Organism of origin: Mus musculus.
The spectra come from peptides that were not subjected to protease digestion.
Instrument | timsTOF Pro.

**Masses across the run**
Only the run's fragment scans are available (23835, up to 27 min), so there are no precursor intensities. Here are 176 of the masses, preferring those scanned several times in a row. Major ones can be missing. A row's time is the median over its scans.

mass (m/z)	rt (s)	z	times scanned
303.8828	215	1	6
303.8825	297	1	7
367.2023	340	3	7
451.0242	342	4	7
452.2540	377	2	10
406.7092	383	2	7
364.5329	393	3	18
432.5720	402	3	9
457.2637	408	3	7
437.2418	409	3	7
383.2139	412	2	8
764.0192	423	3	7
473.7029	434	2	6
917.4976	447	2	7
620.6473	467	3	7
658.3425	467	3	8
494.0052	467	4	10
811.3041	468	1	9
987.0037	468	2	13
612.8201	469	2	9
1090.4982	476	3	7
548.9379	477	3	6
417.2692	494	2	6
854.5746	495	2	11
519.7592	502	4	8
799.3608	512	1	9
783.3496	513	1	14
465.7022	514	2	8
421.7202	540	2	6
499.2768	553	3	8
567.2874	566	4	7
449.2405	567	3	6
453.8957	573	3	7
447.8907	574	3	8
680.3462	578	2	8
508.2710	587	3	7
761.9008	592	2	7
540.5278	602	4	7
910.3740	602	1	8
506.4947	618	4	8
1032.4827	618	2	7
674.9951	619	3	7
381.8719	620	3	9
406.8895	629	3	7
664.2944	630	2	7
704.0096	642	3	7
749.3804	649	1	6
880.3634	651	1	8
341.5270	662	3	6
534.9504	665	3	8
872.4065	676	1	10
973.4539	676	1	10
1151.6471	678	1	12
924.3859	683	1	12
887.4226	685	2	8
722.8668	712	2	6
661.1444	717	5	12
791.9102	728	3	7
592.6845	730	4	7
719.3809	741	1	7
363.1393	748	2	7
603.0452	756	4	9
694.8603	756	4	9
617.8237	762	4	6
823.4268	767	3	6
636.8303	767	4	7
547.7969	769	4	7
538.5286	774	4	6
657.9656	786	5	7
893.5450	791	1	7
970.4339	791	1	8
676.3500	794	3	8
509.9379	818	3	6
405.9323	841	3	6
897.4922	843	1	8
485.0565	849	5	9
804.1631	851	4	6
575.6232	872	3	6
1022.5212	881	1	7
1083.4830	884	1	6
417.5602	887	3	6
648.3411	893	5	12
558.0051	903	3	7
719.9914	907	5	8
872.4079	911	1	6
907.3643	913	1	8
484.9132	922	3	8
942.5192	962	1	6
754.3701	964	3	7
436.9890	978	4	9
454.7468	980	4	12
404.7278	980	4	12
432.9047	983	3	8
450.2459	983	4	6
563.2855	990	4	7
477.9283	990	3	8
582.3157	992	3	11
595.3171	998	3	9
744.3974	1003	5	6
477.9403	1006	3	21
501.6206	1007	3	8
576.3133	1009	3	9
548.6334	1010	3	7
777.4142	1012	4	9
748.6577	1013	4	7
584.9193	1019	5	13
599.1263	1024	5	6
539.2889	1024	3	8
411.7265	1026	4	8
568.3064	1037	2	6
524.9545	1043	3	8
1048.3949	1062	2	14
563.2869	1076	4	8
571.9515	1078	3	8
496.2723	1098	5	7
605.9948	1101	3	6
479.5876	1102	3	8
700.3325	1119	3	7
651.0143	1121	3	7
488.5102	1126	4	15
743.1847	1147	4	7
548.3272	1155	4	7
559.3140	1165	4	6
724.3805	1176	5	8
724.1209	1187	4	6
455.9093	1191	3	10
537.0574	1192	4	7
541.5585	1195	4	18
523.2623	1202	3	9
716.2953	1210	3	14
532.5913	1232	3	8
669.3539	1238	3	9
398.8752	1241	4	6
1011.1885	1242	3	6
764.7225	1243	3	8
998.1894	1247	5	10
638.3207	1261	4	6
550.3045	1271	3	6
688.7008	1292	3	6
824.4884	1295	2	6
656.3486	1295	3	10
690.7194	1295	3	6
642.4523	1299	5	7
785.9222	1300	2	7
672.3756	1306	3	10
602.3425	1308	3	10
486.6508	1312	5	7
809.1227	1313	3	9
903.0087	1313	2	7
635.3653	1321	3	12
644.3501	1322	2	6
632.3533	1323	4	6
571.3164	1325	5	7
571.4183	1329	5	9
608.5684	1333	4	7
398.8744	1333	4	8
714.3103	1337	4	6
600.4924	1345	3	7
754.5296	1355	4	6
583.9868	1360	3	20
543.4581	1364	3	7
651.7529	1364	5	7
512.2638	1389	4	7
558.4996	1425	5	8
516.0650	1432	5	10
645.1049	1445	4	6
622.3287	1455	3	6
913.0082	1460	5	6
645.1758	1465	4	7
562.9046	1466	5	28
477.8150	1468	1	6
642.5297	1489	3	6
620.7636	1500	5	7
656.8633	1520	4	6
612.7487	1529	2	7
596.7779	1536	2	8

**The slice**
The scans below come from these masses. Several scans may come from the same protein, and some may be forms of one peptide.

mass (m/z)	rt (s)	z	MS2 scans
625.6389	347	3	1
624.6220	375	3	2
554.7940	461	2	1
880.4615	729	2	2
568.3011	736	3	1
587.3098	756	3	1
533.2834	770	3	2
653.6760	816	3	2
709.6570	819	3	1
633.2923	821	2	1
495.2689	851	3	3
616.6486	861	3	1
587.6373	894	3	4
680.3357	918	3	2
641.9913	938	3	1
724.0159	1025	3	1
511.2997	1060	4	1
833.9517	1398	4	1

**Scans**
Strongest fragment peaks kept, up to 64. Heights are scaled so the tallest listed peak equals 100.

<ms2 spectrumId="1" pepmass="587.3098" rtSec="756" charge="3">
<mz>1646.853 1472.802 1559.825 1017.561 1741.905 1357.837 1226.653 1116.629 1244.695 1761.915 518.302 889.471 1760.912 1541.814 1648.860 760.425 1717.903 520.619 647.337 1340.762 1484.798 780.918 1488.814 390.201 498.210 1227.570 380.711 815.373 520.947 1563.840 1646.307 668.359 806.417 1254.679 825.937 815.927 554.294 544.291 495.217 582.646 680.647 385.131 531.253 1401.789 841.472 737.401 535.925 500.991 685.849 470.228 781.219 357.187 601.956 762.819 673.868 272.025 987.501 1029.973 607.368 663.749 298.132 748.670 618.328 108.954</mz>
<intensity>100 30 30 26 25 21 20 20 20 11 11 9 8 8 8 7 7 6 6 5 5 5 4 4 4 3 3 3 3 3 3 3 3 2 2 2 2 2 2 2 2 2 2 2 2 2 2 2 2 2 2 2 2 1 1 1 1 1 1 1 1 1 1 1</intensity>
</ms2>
Peptide matches:
1. (+42.01)-ASSDIQVKELEKRASG | confident
Ions assigned: [(380.711, "y7++"), (385.131, "b4-H2O"), (390.201, "y4"), (498.210, "b5-H2O"), (518.302, "y5"), (647.337, "y6"), (685.849, "b12++"), (760.425, "y7"), (889.471, "y8"), (1017.561, "y9"), (1116.629, "y10"), (1226.653, "y11-H2O"), (1244.695, "y11"), (1340.762, "y12-NH3"), (1472.802, "y13"), (1541.814, "y14-H2O"), (1559.825, "y14"), (1646.853, "y15")]

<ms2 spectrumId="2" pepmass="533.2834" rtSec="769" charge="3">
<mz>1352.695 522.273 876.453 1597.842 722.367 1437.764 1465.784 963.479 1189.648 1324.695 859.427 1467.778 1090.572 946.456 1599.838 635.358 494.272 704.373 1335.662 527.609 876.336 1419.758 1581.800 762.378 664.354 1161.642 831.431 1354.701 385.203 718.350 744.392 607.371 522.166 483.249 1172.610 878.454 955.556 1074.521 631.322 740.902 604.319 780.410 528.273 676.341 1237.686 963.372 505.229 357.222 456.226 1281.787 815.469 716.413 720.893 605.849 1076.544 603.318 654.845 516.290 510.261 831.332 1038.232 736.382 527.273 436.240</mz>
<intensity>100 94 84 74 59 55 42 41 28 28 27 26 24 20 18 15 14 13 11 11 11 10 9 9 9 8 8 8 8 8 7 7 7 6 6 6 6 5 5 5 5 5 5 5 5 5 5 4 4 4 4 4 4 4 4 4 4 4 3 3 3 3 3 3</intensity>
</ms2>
Peptide matches:
1. DRLHISPDRVYIN | confident
Ions assigned: [(357.222, "a3"), (522.273, "b4"), (527.273, "precursor-H2O+++"), (527.609, "precursor-NH3+++"), (635.358, "b5"), (654.845, "y11-H2O++"), (704.373, "b6-H2O"), (762.378, "y6-NH3"), (859.427, "y7-NH3"), (876.453, "y7"), (946.456, "y8-NH3"), (963.479, "y8"), (1090.572, "b9"), (1161.642, "a10"), (1172.610, "b10-NH3"), (1189.648, "b10"), (1335.662, "b11-NH3"), (1352.695, "b11"), (1465.784, "b12"), (1597.842, "precursor")]

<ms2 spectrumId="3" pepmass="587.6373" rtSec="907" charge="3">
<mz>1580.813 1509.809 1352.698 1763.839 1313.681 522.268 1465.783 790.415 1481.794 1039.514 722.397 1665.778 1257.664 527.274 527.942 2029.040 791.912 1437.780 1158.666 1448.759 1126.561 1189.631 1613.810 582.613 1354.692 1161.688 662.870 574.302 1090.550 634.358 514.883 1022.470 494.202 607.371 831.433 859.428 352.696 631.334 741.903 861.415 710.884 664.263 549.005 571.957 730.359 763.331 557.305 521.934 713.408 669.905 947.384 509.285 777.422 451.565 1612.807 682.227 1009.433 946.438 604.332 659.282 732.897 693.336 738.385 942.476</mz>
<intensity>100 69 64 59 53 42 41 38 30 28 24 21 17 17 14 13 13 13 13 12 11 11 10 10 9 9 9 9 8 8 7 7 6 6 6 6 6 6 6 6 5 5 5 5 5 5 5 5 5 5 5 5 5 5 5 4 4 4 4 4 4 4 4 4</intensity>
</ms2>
Against scan 2, this peptide measures about 163.06 Da heavier. Recurring here: that scan's b4, b9, b10, b11 and b12. Moved by the same mass: that scan's y7 to 1039.514 (y8 here), y8 to 1126.561 (y9 here).
Peptide matches:
1. DRLHISPDRVYINY | confident
Ions assigned: [(352.696, "b6-H2O++"), (522.268, "b4"), (722.397, "b6"), (790.415, "b13++"), (942.476, "y7"), (1022.470, "y8-NH3"), (1039.514, "y8"), (1090.550, "b9"), (1126.561, "y9"), (1189.631, "b10"), (1352.698, "b11"), (1437.780, "a12"), (1448.759, "b12-NH3"), (1465.783, "b12")]

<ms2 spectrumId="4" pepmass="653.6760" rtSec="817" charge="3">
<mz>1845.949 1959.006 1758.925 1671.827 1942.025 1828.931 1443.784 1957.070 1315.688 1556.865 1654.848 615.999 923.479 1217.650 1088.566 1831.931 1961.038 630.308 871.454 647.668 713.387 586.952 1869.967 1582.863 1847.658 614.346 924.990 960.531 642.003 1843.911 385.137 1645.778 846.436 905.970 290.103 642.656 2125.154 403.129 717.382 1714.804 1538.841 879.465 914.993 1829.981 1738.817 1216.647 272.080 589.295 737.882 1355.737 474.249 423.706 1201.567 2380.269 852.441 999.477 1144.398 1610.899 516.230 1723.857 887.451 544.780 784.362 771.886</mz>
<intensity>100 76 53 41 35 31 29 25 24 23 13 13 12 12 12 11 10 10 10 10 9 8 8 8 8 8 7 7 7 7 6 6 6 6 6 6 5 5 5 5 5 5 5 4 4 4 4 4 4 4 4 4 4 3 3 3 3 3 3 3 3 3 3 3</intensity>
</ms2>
Compared with scan 1, this peptide measures about 199.10 Da heavier. Shifted by that mass: that scan's y4 to 589.295 (y6 here), y6 to 846.436 (y8 here), y8 to 1088.566 (y10 here), y9 to 1216.647 (y11 here), y11 to 1443.784 (y13 here).
Peptide matches:
1. (+42.01)-ASSDIQVKELEKRASGQA | confident
Ions assigned: [(385.137, "b4-H2O"), (516.230, "b5"), (544.780, "y10++"), (589.295, "y6"), (647.668, "precursor-H2O+++"), (713.387, "y13-H2O++"), (717.382, "y7"), (846.436, "y8"), (871.454, "b8"), (923.479, "y17++"), (1088.566, "y10"), (1216.647, "y11"), (1443.784, "y13"), (1538.841, "y14-H2O"), (1556.865, "y14"), (1654.848, "y15-NH3"), (1723.857, "b16-H2O"), (1758.925, "y16"), (1828.931, "y17-NH3"), (1845.949, "y17"), (1869.967, "b17"), (1959.006, "precursor")]

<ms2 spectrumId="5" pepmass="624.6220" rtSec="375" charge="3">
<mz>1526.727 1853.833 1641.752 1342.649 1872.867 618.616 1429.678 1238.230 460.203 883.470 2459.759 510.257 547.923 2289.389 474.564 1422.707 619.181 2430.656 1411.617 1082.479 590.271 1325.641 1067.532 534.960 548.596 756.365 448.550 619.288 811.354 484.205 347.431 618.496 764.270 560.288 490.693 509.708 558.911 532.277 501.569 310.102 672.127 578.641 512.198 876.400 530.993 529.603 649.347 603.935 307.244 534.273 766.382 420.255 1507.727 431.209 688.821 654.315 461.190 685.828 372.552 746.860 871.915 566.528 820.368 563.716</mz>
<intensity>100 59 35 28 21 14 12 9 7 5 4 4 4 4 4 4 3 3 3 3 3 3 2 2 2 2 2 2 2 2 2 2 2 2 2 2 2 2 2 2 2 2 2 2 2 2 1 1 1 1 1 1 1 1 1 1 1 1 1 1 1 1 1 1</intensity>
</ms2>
Peptide matches:
1. ETDPSPEERDKKPQES | probable
Ions assigned: [(460.203, "y4"), (512.198, "b5-H2O"), (547.923, "y14+++"), (618.616, "precursor-H2O+++"), (871.915, "y15++"), (1325.641, "y11-NH3"), (1342.649, "y11"), (1429.678, "y12"), (1526.727, "y13"), (1641.752, "y14")]

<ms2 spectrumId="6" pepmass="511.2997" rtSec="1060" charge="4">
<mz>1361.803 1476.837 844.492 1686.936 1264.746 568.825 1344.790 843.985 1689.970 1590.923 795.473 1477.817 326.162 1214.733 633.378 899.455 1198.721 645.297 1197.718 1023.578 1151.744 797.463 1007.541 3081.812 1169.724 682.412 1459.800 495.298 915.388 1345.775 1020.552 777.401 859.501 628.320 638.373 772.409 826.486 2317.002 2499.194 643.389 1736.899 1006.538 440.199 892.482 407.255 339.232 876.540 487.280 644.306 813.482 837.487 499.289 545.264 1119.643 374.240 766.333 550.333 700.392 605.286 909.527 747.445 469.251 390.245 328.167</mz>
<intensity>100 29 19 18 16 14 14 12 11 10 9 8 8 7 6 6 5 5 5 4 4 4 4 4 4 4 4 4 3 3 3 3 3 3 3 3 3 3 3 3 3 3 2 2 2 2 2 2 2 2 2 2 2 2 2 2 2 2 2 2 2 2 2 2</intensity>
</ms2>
Peptide matches:
1. IELPIDPKLNKRRGFVF | confident
Ions assigned: [(469.251, "y4"), (568.825, "y9++"), (795.473, "y13++"), (843.985, "y14++"), (844.492, "y14++ M+1"), (909.527, "y7"), (1006.538, "y8-NH3"), (1023.578, "y8"), (1119.643, "y9-NH3"), (1264.746, "y10"), (1344.790, "y11-NH3"), (1361.803, "y11"), (1459.800, "y12-NH3"), (1476.837, "y12"), (1686.936, "y14")]

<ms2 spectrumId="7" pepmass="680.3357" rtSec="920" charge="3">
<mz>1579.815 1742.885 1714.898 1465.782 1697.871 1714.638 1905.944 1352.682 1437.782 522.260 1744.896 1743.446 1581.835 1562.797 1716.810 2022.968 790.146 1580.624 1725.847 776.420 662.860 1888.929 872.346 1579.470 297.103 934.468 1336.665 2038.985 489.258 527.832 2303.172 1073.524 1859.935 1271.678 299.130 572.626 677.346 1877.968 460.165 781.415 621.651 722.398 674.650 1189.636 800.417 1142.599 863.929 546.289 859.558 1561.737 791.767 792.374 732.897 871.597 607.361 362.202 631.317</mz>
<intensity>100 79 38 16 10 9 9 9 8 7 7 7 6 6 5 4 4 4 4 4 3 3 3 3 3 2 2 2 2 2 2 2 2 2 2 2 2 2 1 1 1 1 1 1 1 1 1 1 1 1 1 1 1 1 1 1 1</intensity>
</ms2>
Against scan 3, the neutral mass is about 278.10 Da heavier. Shared peaks include that scan's b6, b10, b11 and b12.
Peptide matches:
1. DRLHISPDRVYINYYD | confident
Ions assigned: [(297.103, "y2"), (460.165, "y3"), (631.317, "internal PDRVY"), (674.650, "precursor-NH3+++"), (722.398, "b6"), (781.415, "b13-H2O++"), (934.468, "b8"), (1073.524, "b9-NH3"), (1189.636, "b10"), (1352.682, "b11"), (1437.782, "a12"), (1465.782, "b12"), (1562.797, "b13-NH3"), (1579.815, "b13"), (1714.898, "a14"), (1725.847, "b14-NH3"), (1742.885, "b14"), (1888.929, "b15-NH3"), (1905.944, "b15"), (2038.985, "precursor")]

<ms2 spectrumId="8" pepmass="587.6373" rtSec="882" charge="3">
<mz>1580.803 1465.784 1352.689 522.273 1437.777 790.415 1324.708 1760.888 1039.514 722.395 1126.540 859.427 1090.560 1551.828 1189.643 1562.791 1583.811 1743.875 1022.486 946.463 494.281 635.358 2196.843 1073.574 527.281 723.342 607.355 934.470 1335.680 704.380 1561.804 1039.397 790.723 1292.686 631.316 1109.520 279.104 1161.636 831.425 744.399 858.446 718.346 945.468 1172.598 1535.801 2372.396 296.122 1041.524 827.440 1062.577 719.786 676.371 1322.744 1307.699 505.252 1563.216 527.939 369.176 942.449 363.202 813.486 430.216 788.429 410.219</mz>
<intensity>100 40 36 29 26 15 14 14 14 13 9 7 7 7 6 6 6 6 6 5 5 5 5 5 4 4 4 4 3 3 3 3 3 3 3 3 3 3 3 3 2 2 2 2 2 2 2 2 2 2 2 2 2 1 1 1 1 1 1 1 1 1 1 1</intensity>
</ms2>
Same precursor as scan 3 and at about the same time. Recurring here: scan 3's b6, b9, b10, b11, b12, b13++, y8 and y9.
Peptide matches:
1. DRLHISPDRVYINY | confident
Ions assigned: [(296.122, "y2"), (410.219, "b7++"), (494.281, "a4"), (505.252, "b4-NH3"), (522.273, "b4"), (631.316, "internal PDRVY"), (635.358, "b5"), (704.380, "b6-H2O"), (722.395, "b6"), (744.399, "internal PDRVYI"), (790.415, "b13++"), (827.440, "y6"), (934.470, "b8"), (942.449, "y7"), (1022.486, "y8-NH3"), (1039.514, "y8"), (1062.577, "a9"), (1090.560, "b9"), (1109.520, "y9-NH3"), (1126.540, "y9"), (1161.636, "a10"), (1172.598, "b10-NH3"), (1189.643, "b10"), (1324.708, "a11"), (1335.680, "b11-NH3"), (1352.689, "b11"), (1437.777, "a12"), (1465.784, "b12"), (1561.804, "b13-H2O"), (1562.791, "b13-NH3"), (1760.888, "precursor")]

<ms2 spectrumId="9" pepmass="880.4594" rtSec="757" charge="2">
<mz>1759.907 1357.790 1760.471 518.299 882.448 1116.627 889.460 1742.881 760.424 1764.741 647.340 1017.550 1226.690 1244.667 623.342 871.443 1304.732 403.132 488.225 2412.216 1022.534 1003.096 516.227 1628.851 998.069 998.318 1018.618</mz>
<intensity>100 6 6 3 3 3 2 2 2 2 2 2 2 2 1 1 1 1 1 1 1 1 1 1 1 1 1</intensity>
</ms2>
Same neutral mass as scan 1, in a different charge state and at about the same time. Recurring here: scan 1's y5, y6, y7, y8, y9 and y10.
Peptide matches:
1. (+42.01)-ASSDIQVKELEKRASG | confident
Ions assigned: [(516.227, "b5"), (518.299, "y5"), (647.340, "y6"), (760.424, "y7"), (871.443, "b8"), (889.460, "y8"), (1017.550, "y9"), (1116.627, "y10"), (1628.851, "y15-H2O"), (1759.907, "precursor")]

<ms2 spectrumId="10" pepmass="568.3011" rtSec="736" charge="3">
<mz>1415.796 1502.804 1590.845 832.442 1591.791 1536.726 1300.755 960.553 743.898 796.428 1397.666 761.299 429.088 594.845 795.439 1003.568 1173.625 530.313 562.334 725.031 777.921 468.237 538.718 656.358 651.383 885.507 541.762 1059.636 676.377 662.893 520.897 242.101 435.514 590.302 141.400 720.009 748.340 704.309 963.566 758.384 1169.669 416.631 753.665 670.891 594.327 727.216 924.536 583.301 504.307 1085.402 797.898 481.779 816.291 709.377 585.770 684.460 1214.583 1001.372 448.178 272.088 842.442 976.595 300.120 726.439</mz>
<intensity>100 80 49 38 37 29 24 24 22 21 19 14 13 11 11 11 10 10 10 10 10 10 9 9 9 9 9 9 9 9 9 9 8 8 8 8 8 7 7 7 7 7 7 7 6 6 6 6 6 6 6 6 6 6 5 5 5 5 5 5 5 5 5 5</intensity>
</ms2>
Compared with scan 1, the neutral mass is about 57.03 Da lighter. Moved by the same mass: that scan's y8 to 832.442 (y7 here), y9 to 960.553 (y8 here), y13 to 1415.796 (y12 here), y14 to 1502.804 (y13 here).
Peptide matches:
1. (+42.01)-ASSDIQVKELEKRAS | confident
Ions assigned: [(530.313, "y9++"), (795.439, "y14++"), (832.442, "y7"), (960.553, "y8"), (1059.636, "y9"), (1169.669, "y10-H2O"), (1300.755, "y11"), (1415.796, "y12"), (1502.804, "y13")]

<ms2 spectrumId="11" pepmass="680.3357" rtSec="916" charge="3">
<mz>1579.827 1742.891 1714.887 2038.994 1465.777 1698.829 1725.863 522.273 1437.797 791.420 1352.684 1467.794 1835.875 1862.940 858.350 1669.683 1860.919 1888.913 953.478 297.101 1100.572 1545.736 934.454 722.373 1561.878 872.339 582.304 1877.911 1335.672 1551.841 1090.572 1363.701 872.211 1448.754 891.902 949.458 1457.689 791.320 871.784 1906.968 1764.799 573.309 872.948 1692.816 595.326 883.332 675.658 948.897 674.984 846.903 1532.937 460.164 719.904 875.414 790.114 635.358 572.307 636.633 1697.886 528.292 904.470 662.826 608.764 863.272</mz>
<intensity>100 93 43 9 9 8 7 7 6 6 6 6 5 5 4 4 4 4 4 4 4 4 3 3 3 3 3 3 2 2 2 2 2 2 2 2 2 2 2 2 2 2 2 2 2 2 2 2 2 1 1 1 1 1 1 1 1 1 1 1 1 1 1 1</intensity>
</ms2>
The same precursor as scan 7 and at about the same time. The peaks in common include scan 7's b8, b11, b12, b13, b14, y2 and y3.
Peptide matches:
1. DRLHISPDRVYINYYD | confident
Ions assigned: [(297.101, "y2"), (460.164, "y3"), (522.273, "b4"), (595.326, "b10++"), (635.358, "b5"), (875.414, "y14-H2O++"), (934.454, "b8"), (953.478, "b15++"), (1090.572, "b9"), (1335.672, "b11-NH3"), (1352.684, "b11"), (1448.754, "b12-NH3"), (1465.777, "b12"), (1579.827, "b13"), (1714.887, "a14"), (1725.863, "b14-NH3"), (1742.891, "b14"), (1888.913, "b15-NH3"), (1906.968, "y15-NH3"), (2038.994, "precursor")]

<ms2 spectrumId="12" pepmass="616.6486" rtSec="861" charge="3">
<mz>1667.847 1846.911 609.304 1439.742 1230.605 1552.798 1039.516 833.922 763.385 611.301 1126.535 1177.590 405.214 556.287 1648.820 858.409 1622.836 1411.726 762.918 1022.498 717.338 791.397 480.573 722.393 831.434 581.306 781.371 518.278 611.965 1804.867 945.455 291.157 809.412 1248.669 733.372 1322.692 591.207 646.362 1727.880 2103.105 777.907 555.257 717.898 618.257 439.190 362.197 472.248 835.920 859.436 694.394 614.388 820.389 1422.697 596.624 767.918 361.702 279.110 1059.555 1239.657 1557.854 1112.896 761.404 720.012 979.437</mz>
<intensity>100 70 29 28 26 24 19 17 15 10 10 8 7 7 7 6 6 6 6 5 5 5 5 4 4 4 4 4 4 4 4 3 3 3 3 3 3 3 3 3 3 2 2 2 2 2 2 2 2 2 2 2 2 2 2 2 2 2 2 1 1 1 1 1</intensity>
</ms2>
Compared with scan 3, this peptide measures about 87.03 Da heavier. Recurring here: that scan's y8. Moved by the same mass: scan 3's b4 to 609.304 (b5 here), b6 to 809.412 (b7 here), b9 to 1177.590 (b10 here), b11 to 1439.742 (b12 here), b12 to 1552.798 (b13 here).
Peptide matches:
1. SDRLHISPDRVYINY | confident
Ions assigned: [(361.702, "b6++"), (405.214, "b7++"), (472.248, "b4"), (555.257, "y9-NH3++"), (609.304, "b5"), (611.301, "y10-H2O++"), (694.394, "a6"), (722.393, "b6"), (767.918, "b13-H2O++"), (791.397, "b7-H2O"), (809.412, "b7"), (833.922, "b14++"), (1022.498, "y8-NH3"), (1039.516, "y8"), (1126.535, "y9"), (1177.590, "b10"), (1239.657, "y10"), (1411.726, "a12"), (1422.697, "b12-NH3"), (1439.742, "b12"), (1552.798, "b13"), (1648.820, "b14-H2O")]

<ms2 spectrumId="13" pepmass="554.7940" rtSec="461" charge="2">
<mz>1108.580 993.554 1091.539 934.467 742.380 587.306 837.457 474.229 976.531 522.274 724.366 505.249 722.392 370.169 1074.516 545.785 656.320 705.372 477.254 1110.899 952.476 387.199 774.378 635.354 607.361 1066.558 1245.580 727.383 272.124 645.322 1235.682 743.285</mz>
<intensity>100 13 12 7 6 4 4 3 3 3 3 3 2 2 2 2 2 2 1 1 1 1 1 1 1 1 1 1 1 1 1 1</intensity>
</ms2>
Against scan 2, the neutral mass is about 489.25 Da lighter. The peaks in common include scan 2's b4 and b5. Moved by the same mass: that scan's y7 to 387.199 (y3 here), y8 to 474.229 (y4 here).
Peptide matches:
1. DRLHISPDR | confident
Ions assigned: [(370.169, "y3-NH3"), (387.199, "y3"), (474.229, "y4"), (505.249, "b4-NH3"), (522.274, "b4"), (545.785, "precursor-H2O++"), (587.306, "y5"), (607.361, "a5"), (635.354, "b5"), (705.372, "b6-NH3"), (722.392, "b6"), (724.366, "y6"), (837.457, "y7"), (934.467, "b8"), (976.531, "y8-NH3"), (993.554, "y8"), (1108.580, "precursor")]

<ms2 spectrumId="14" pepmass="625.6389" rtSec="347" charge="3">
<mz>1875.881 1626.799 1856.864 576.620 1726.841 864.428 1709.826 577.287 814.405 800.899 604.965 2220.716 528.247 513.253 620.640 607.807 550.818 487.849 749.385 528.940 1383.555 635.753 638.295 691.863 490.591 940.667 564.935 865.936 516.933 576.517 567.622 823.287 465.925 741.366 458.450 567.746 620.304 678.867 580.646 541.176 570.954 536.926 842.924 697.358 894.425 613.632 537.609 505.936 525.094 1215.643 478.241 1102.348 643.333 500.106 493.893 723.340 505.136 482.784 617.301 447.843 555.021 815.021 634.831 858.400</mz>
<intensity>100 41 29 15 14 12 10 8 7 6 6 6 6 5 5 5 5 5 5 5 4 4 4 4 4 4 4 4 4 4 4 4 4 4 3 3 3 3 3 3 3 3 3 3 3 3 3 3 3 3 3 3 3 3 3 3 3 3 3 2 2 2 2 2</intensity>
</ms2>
Peptide matches:
1. EVRKNKESKDPADETE | probable
Ions assigned: [(691.863, "b12++"), (749.385, "b13++"), (864.428, "b15++"), (1626.799, "b14"), (1709.826, "b15-H2O")]

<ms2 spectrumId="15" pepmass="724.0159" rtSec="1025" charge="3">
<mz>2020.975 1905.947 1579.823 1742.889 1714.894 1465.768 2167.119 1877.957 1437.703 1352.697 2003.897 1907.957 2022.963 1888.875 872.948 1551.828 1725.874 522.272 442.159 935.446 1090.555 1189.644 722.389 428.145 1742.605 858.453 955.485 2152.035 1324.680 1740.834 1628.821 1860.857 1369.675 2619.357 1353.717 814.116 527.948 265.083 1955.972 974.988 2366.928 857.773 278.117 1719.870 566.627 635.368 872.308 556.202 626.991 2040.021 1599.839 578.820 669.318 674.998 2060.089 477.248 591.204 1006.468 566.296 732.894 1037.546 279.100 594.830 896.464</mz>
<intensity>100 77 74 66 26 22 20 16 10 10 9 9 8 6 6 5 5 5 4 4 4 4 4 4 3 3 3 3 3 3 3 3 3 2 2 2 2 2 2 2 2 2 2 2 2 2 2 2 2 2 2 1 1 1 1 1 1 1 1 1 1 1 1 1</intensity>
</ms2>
Compared with scan 7, the neutral mass is about 131.04 Da heavier. The peaks in common include scan 7's b6, b10, b11, b12, b13, b14 and b15. Shifted by that mass: scan 7's y2 to 428.145 (y3 here), y3 to 591.204 (y4 here).
Peptide matches:
1. DRLHISPDRVYINYYDM | confident
Ions assigned: [(265.083, "y2"), (428.145, "y3"), (442.159, "internal YYD"), (522.272, "b4"), (556.202, "internal NYYD"), (591.204, "y4"), (722.389, "b6"), (1090.555, "b9"), (1189.644, "b10"), (1352.697, "b11"), (1465.768, "b12"), (1551.828, "a13"), (1579.823, "b13"), (1714.894, "a14"), (1725.874, "b14-NH3"), (1742.889, "b14"), (1877.957, "a15"), (1905.947, "b15"), (2020.975, "b16")]

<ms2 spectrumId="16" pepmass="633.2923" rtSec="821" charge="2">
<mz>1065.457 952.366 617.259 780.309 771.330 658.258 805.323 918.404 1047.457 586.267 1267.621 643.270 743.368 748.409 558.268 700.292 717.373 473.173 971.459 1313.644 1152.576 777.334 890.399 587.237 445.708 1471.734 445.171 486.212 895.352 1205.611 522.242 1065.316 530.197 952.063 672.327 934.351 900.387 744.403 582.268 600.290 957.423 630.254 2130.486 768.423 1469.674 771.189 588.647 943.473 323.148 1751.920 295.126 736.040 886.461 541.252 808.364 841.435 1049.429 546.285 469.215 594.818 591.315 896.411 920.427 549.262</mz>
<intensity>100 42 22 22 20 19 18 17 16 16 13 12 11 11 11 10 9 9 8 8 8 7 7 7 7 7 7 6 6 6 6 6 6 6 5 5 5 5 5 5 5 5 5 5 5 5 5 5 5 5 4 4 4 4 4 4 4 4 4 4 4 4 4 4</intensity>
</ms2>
Peptide matches:
1. TVIGDYHGGAFE | probable
Ions assigned: [(295.126, "y2"), (473.173, "internal GDYH"), (617.259, "y6"), (895.352, "y8"), (934.351, "y9-H2O"), (952.366, "y9"), (971.459, "b10"), (1047.457, "y10-H2O"), (1065.457, "y10")]

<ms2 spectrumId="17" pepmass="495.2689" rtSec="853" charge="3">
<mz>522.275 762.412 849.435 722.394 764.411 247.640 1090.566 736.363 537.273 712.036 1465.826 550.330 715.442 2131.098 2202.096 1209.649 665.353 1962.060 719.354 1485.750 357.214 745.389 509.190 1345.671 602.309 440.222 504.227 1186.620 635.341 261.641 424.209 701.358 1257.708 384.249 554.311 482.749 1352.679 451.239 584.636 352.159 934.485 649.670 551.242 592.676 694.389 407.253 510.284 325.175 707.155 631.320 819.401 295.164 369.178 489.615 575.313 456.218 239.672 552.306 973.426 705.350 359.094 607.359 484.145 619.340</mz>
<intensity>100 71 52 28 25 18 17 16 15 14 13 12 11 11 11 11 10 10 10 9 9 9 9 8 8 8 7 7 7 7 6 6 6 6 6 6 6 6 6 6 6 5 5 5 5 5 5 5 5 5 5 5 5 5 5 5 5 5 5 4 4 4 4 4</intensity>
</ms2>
Relative to scan 2, the neutral mass is about 114.04 Da lighter. Recurring here: scan 2's b4, b9 and b11. Moved by the same mass: scan 2's y7 to 762.412 (y6 here), y8 to 849.435 (y7 here).
Peptide matches:
1. DRLHISPDRVYI | confident
Ions assigned: [(261.641, "b4++"), (295.164, "y2"), (456.218, "internal SPDR"), (522.275, "b4"), (537.273, "b9-NH3++"), (550.330, "y4"), (631.320, "internal PDRVY"), (665.353, "y5"), (705.350, "b6-NH3"), (722.394, "b6"), (745.389, "y6-NH3"), (762.412, "y6"), (849.435, "y7"), (934.485, "b8"), (1090.566, "b9"), (1352.679, "b11")]

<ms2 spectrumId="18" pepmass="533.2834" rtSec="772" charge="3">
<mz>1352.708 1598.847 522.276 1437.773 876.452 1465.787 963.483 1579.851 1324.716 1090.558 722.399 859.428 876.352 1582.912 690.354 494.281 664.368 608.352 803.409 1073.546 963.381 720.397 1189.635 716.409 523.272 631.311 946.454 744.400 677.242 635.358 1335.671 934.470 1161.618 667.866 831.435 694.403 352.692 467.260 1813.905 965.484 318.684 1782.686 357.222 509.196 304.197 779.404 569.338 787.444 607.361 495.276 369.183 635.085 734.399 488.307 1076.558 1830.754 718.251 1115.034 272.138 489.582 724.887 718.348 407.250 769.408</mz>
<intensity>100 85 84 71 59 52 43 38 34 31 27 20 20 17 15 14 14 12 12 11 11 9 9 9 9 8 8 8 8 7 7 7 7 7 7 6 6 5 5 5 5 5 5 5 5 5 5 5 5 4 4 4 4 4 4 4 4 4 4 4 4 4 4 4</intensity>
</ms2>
Same precursor as scan 2 and at about the same time. Recurring here: scan 2's b4, b5, b9, b10, b11, b12, y7 and y8.
Peptide matches:
1. DRLHISPDRVYIN | confident
Ions assigned: [(272.138, "b2"), (352.692, "b6-H2O++"), (357.222, "a3"), (369.183, "internal PDR"), (407.250, "internal RLH"), (494.281, "a4"), (522.276, "b4"), (607.361, "a5"), (635.358, "b5"), (664.368, "y5"), (722.399, "b6"), (724.887, "b12-NH3++"), (744.400, "internal PDRVYI"), (779.404, "y6"), (859.428, "y7-NH3"), (876.452, "y7"), (934.470, "b8"), (946.454, "y8-NH3"), (963.483, "y8"), (1073.546, "b9-NH3"), (1076.558, "y9"), (1090.558, "b9"), (1189.635, "b10"), (1335.671, "b11-NH3"), (1352.708, "b11"), (1465.787, "b12")]

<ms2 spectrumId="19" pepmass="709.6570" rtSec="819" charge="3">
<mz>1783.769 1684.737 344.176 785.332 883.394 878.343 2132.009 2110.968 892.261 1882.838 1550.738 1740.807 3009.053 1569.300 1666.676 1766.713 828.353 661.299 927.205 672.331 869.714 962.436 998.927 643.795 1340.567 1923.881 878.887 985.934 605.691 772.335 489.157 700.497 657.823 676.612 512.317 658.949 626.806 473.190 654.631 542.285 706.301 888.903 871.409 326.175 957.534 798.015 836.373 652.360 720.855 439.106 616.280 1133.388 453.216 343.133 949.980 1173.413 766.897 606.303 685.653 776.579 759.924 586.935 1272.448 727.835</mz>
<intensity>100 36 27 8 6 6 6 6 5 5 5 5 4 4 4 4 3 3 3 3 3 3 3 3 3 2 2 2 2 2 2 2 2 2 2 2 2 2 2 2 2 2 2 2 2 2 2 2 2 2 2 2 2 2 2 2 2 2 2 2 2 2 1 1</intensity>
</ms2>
Peptide matches:
1. SKAPKPEDIDEEDDDVPDL | possible
Ions assigned: [(326.175, "y3-H2O"), (344.176, "y3"), (512.317, "b5"), (727.835, "b13++"), (883.394, "b16-H2O++"), (1666.676, "b15-H2O"), (1684.737, "b15"), (1783.769, "b16")]

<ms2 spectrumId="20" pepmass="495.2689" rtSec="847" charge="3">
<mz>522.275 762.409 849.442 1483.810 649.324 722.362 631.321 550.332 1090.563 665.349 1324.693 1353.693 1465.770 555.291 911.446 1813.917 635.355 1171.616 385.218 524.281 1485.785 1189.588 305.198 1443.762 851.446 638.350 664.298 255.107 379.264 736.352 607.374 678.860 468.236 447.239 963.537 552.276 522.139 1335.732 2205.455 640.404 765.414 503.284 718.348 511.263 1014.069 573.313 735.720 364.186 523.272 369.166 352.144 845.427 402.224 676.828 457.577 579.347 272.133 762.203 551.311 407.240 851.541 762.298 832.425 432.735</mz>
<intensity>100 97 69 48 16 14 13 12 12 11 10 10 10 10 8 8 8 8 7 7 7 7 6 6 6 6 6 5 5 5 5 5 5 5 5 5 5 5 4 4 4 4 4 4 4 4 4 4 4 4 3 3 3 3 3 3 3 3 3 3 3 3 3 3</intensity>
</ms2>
Same precursor as scan 17 and at about the same time. The peaks in common include that scan's b4, b9, y4, y5, y6 and y7.
Peptide matches:
1. DRLHISPDRVYI | confident
Ions assigned: [(255.107, "b2-NH3"), (272.133, "b2"), (385.218, "b3"), (522.275, "b4"), (550.332, "y4"), (635.355, "b5"), (665.349, "y5"), (762.409, "y6"), (832.425, "y7-NH3"), (849.442, "y7"), (1090.563, "b9"), (1171.616, "b10-H2O")]

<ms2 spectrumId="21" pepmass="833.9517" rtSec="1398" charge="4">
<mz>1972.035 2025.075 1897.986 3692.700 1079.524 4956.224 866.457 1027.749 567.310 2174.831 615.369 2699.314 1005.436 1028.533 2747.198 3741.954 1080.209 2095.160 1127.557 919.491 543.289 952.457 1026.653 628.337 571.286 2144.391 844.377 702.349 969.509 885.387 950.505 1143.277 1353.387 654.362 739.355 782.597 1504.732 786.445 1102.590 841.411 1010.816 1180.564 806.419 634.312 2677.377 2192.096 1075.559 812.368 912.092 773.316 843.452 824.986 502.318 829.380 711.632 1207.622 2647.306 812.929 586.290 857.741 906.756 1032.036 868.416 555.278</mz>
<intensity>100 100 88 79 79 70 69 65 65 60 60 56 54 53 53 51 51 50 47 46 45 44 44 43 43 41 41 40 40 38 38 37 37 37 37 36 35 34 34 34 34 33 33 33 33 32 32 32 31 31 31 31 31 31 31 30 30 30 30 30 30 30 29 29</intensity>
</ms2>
Peptide matches: none found

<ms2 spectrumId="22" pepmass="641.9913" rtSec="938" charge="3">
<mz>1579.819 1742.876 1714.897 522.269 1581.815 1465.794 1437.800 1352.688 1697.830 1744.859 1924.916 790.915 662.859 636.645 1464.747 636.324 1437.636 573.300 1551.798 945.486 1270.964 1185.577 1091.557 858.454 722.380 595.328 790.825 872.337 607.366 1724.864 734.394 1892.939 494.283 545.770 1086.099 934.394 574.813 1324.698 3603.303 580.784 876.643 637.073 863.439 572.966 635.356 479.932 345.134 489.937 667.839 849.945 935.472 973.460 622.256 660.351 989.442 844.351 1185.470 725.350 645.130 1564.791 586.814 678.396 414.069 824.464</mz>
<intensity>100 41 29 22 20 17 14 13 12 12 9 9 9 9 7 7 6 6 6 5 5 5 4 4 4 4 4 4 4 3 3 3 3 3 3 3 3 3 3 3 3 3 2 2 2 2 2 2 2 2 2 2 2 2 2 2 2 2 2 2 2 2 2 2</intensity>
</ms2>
Compared with scan 7, this peptide measures about 115.03 Da lighter. Recurring here: that scan's b11, b12, b13 and b14. Moved by the same mass: that scan's y3 to 345.134 (y2 here).
Peptide matches:
1. DRLHISPDRVYINYY | confident
Ions assigned: [(345.134, "y2"), (522.269, "b4"), (586.814, "b10-NH3++"), (595.328, "b10++"), (635.356, "b5"), (636.324, "precursor-NH3+++"), (667.839, "b11-H2O++"), (722.380, "b6"), (863.439, "b14-NH3++"), (973.460, "y7-NH3"), (1185.577, "y9-NH3"), (1324.698, "a11"), (1352.688, "b11"), (1465.794, "b12"), (1579.819, "b13"), (1724.864, "b14-H2O"), (1742.876, "b14")]

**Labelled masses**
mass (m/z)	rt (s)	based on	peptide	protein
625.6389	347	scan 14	EVRKNKESKDPADETE	Stmn1
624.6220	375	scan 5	ETDPSPEERDKKPQES	Epb41l1
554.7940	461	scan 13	DRLHISPDR	Mif
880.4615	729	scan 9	(+42.01)-ASSDIQVKELEKRASG	Stmn1
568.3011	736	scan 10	(+42.01)-ASSDIQVKELEKRAS	Stmn1
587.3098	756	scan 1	(+42.01)-ASSDIQVKELEKRASG	Stmn1
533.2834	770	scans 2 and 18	DRLHISPDRVYIN	Mif
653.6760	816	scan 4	(+42.01)-ASSDIQVKELEKRASGQA	Stmn1
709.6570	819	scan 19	SKAPKPEDIDEEDDDVPDL (uncertain)	Btf3l4, if the peptide is right
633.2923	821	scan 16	TVIGDYHGGAFE	Epb41l1
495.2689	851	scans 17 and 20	DRLHISPDRVYI	Mif
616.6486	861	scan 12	SDRLHISPDRVYINY	Mif
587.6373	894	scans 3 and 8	DRLHISPDRVYINY	Mif
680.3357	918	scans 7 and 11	DRLHISPDRVYINYYD	Mif
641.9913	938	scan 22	DRLHISPDRVYINYY	Mif
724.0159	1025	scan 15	DRLHISPDRVYINYYDM	Mif
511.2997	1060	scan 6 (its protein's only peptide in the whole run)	IELPIDPKLNKRRGFVF	Hnrnpab (rests on one peptide)
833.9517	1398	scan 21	no label	-

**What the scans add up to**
- Scans 1, 4, 9, 10 and 14: 4 peptides of Stathmin (Stmn1, P54227). These scans cover residues 2-19 and 132-147 of its 149 residues.
- Scans 2, 3, 7, 8, 11, 12, 13, 15, 17, 18, 20 and 22: 8 peptides of Macrophage migration inhibitory factor (Mif, P34884). These scans cover residues 85-102 of its 115 residues.
- Scans 5 and 16: 2 peptides of Band 4.1-like protein 1 (Epb41l1, Q9Z2H5). These scans cover residues 623-634 and 864-879 of its 879 residues.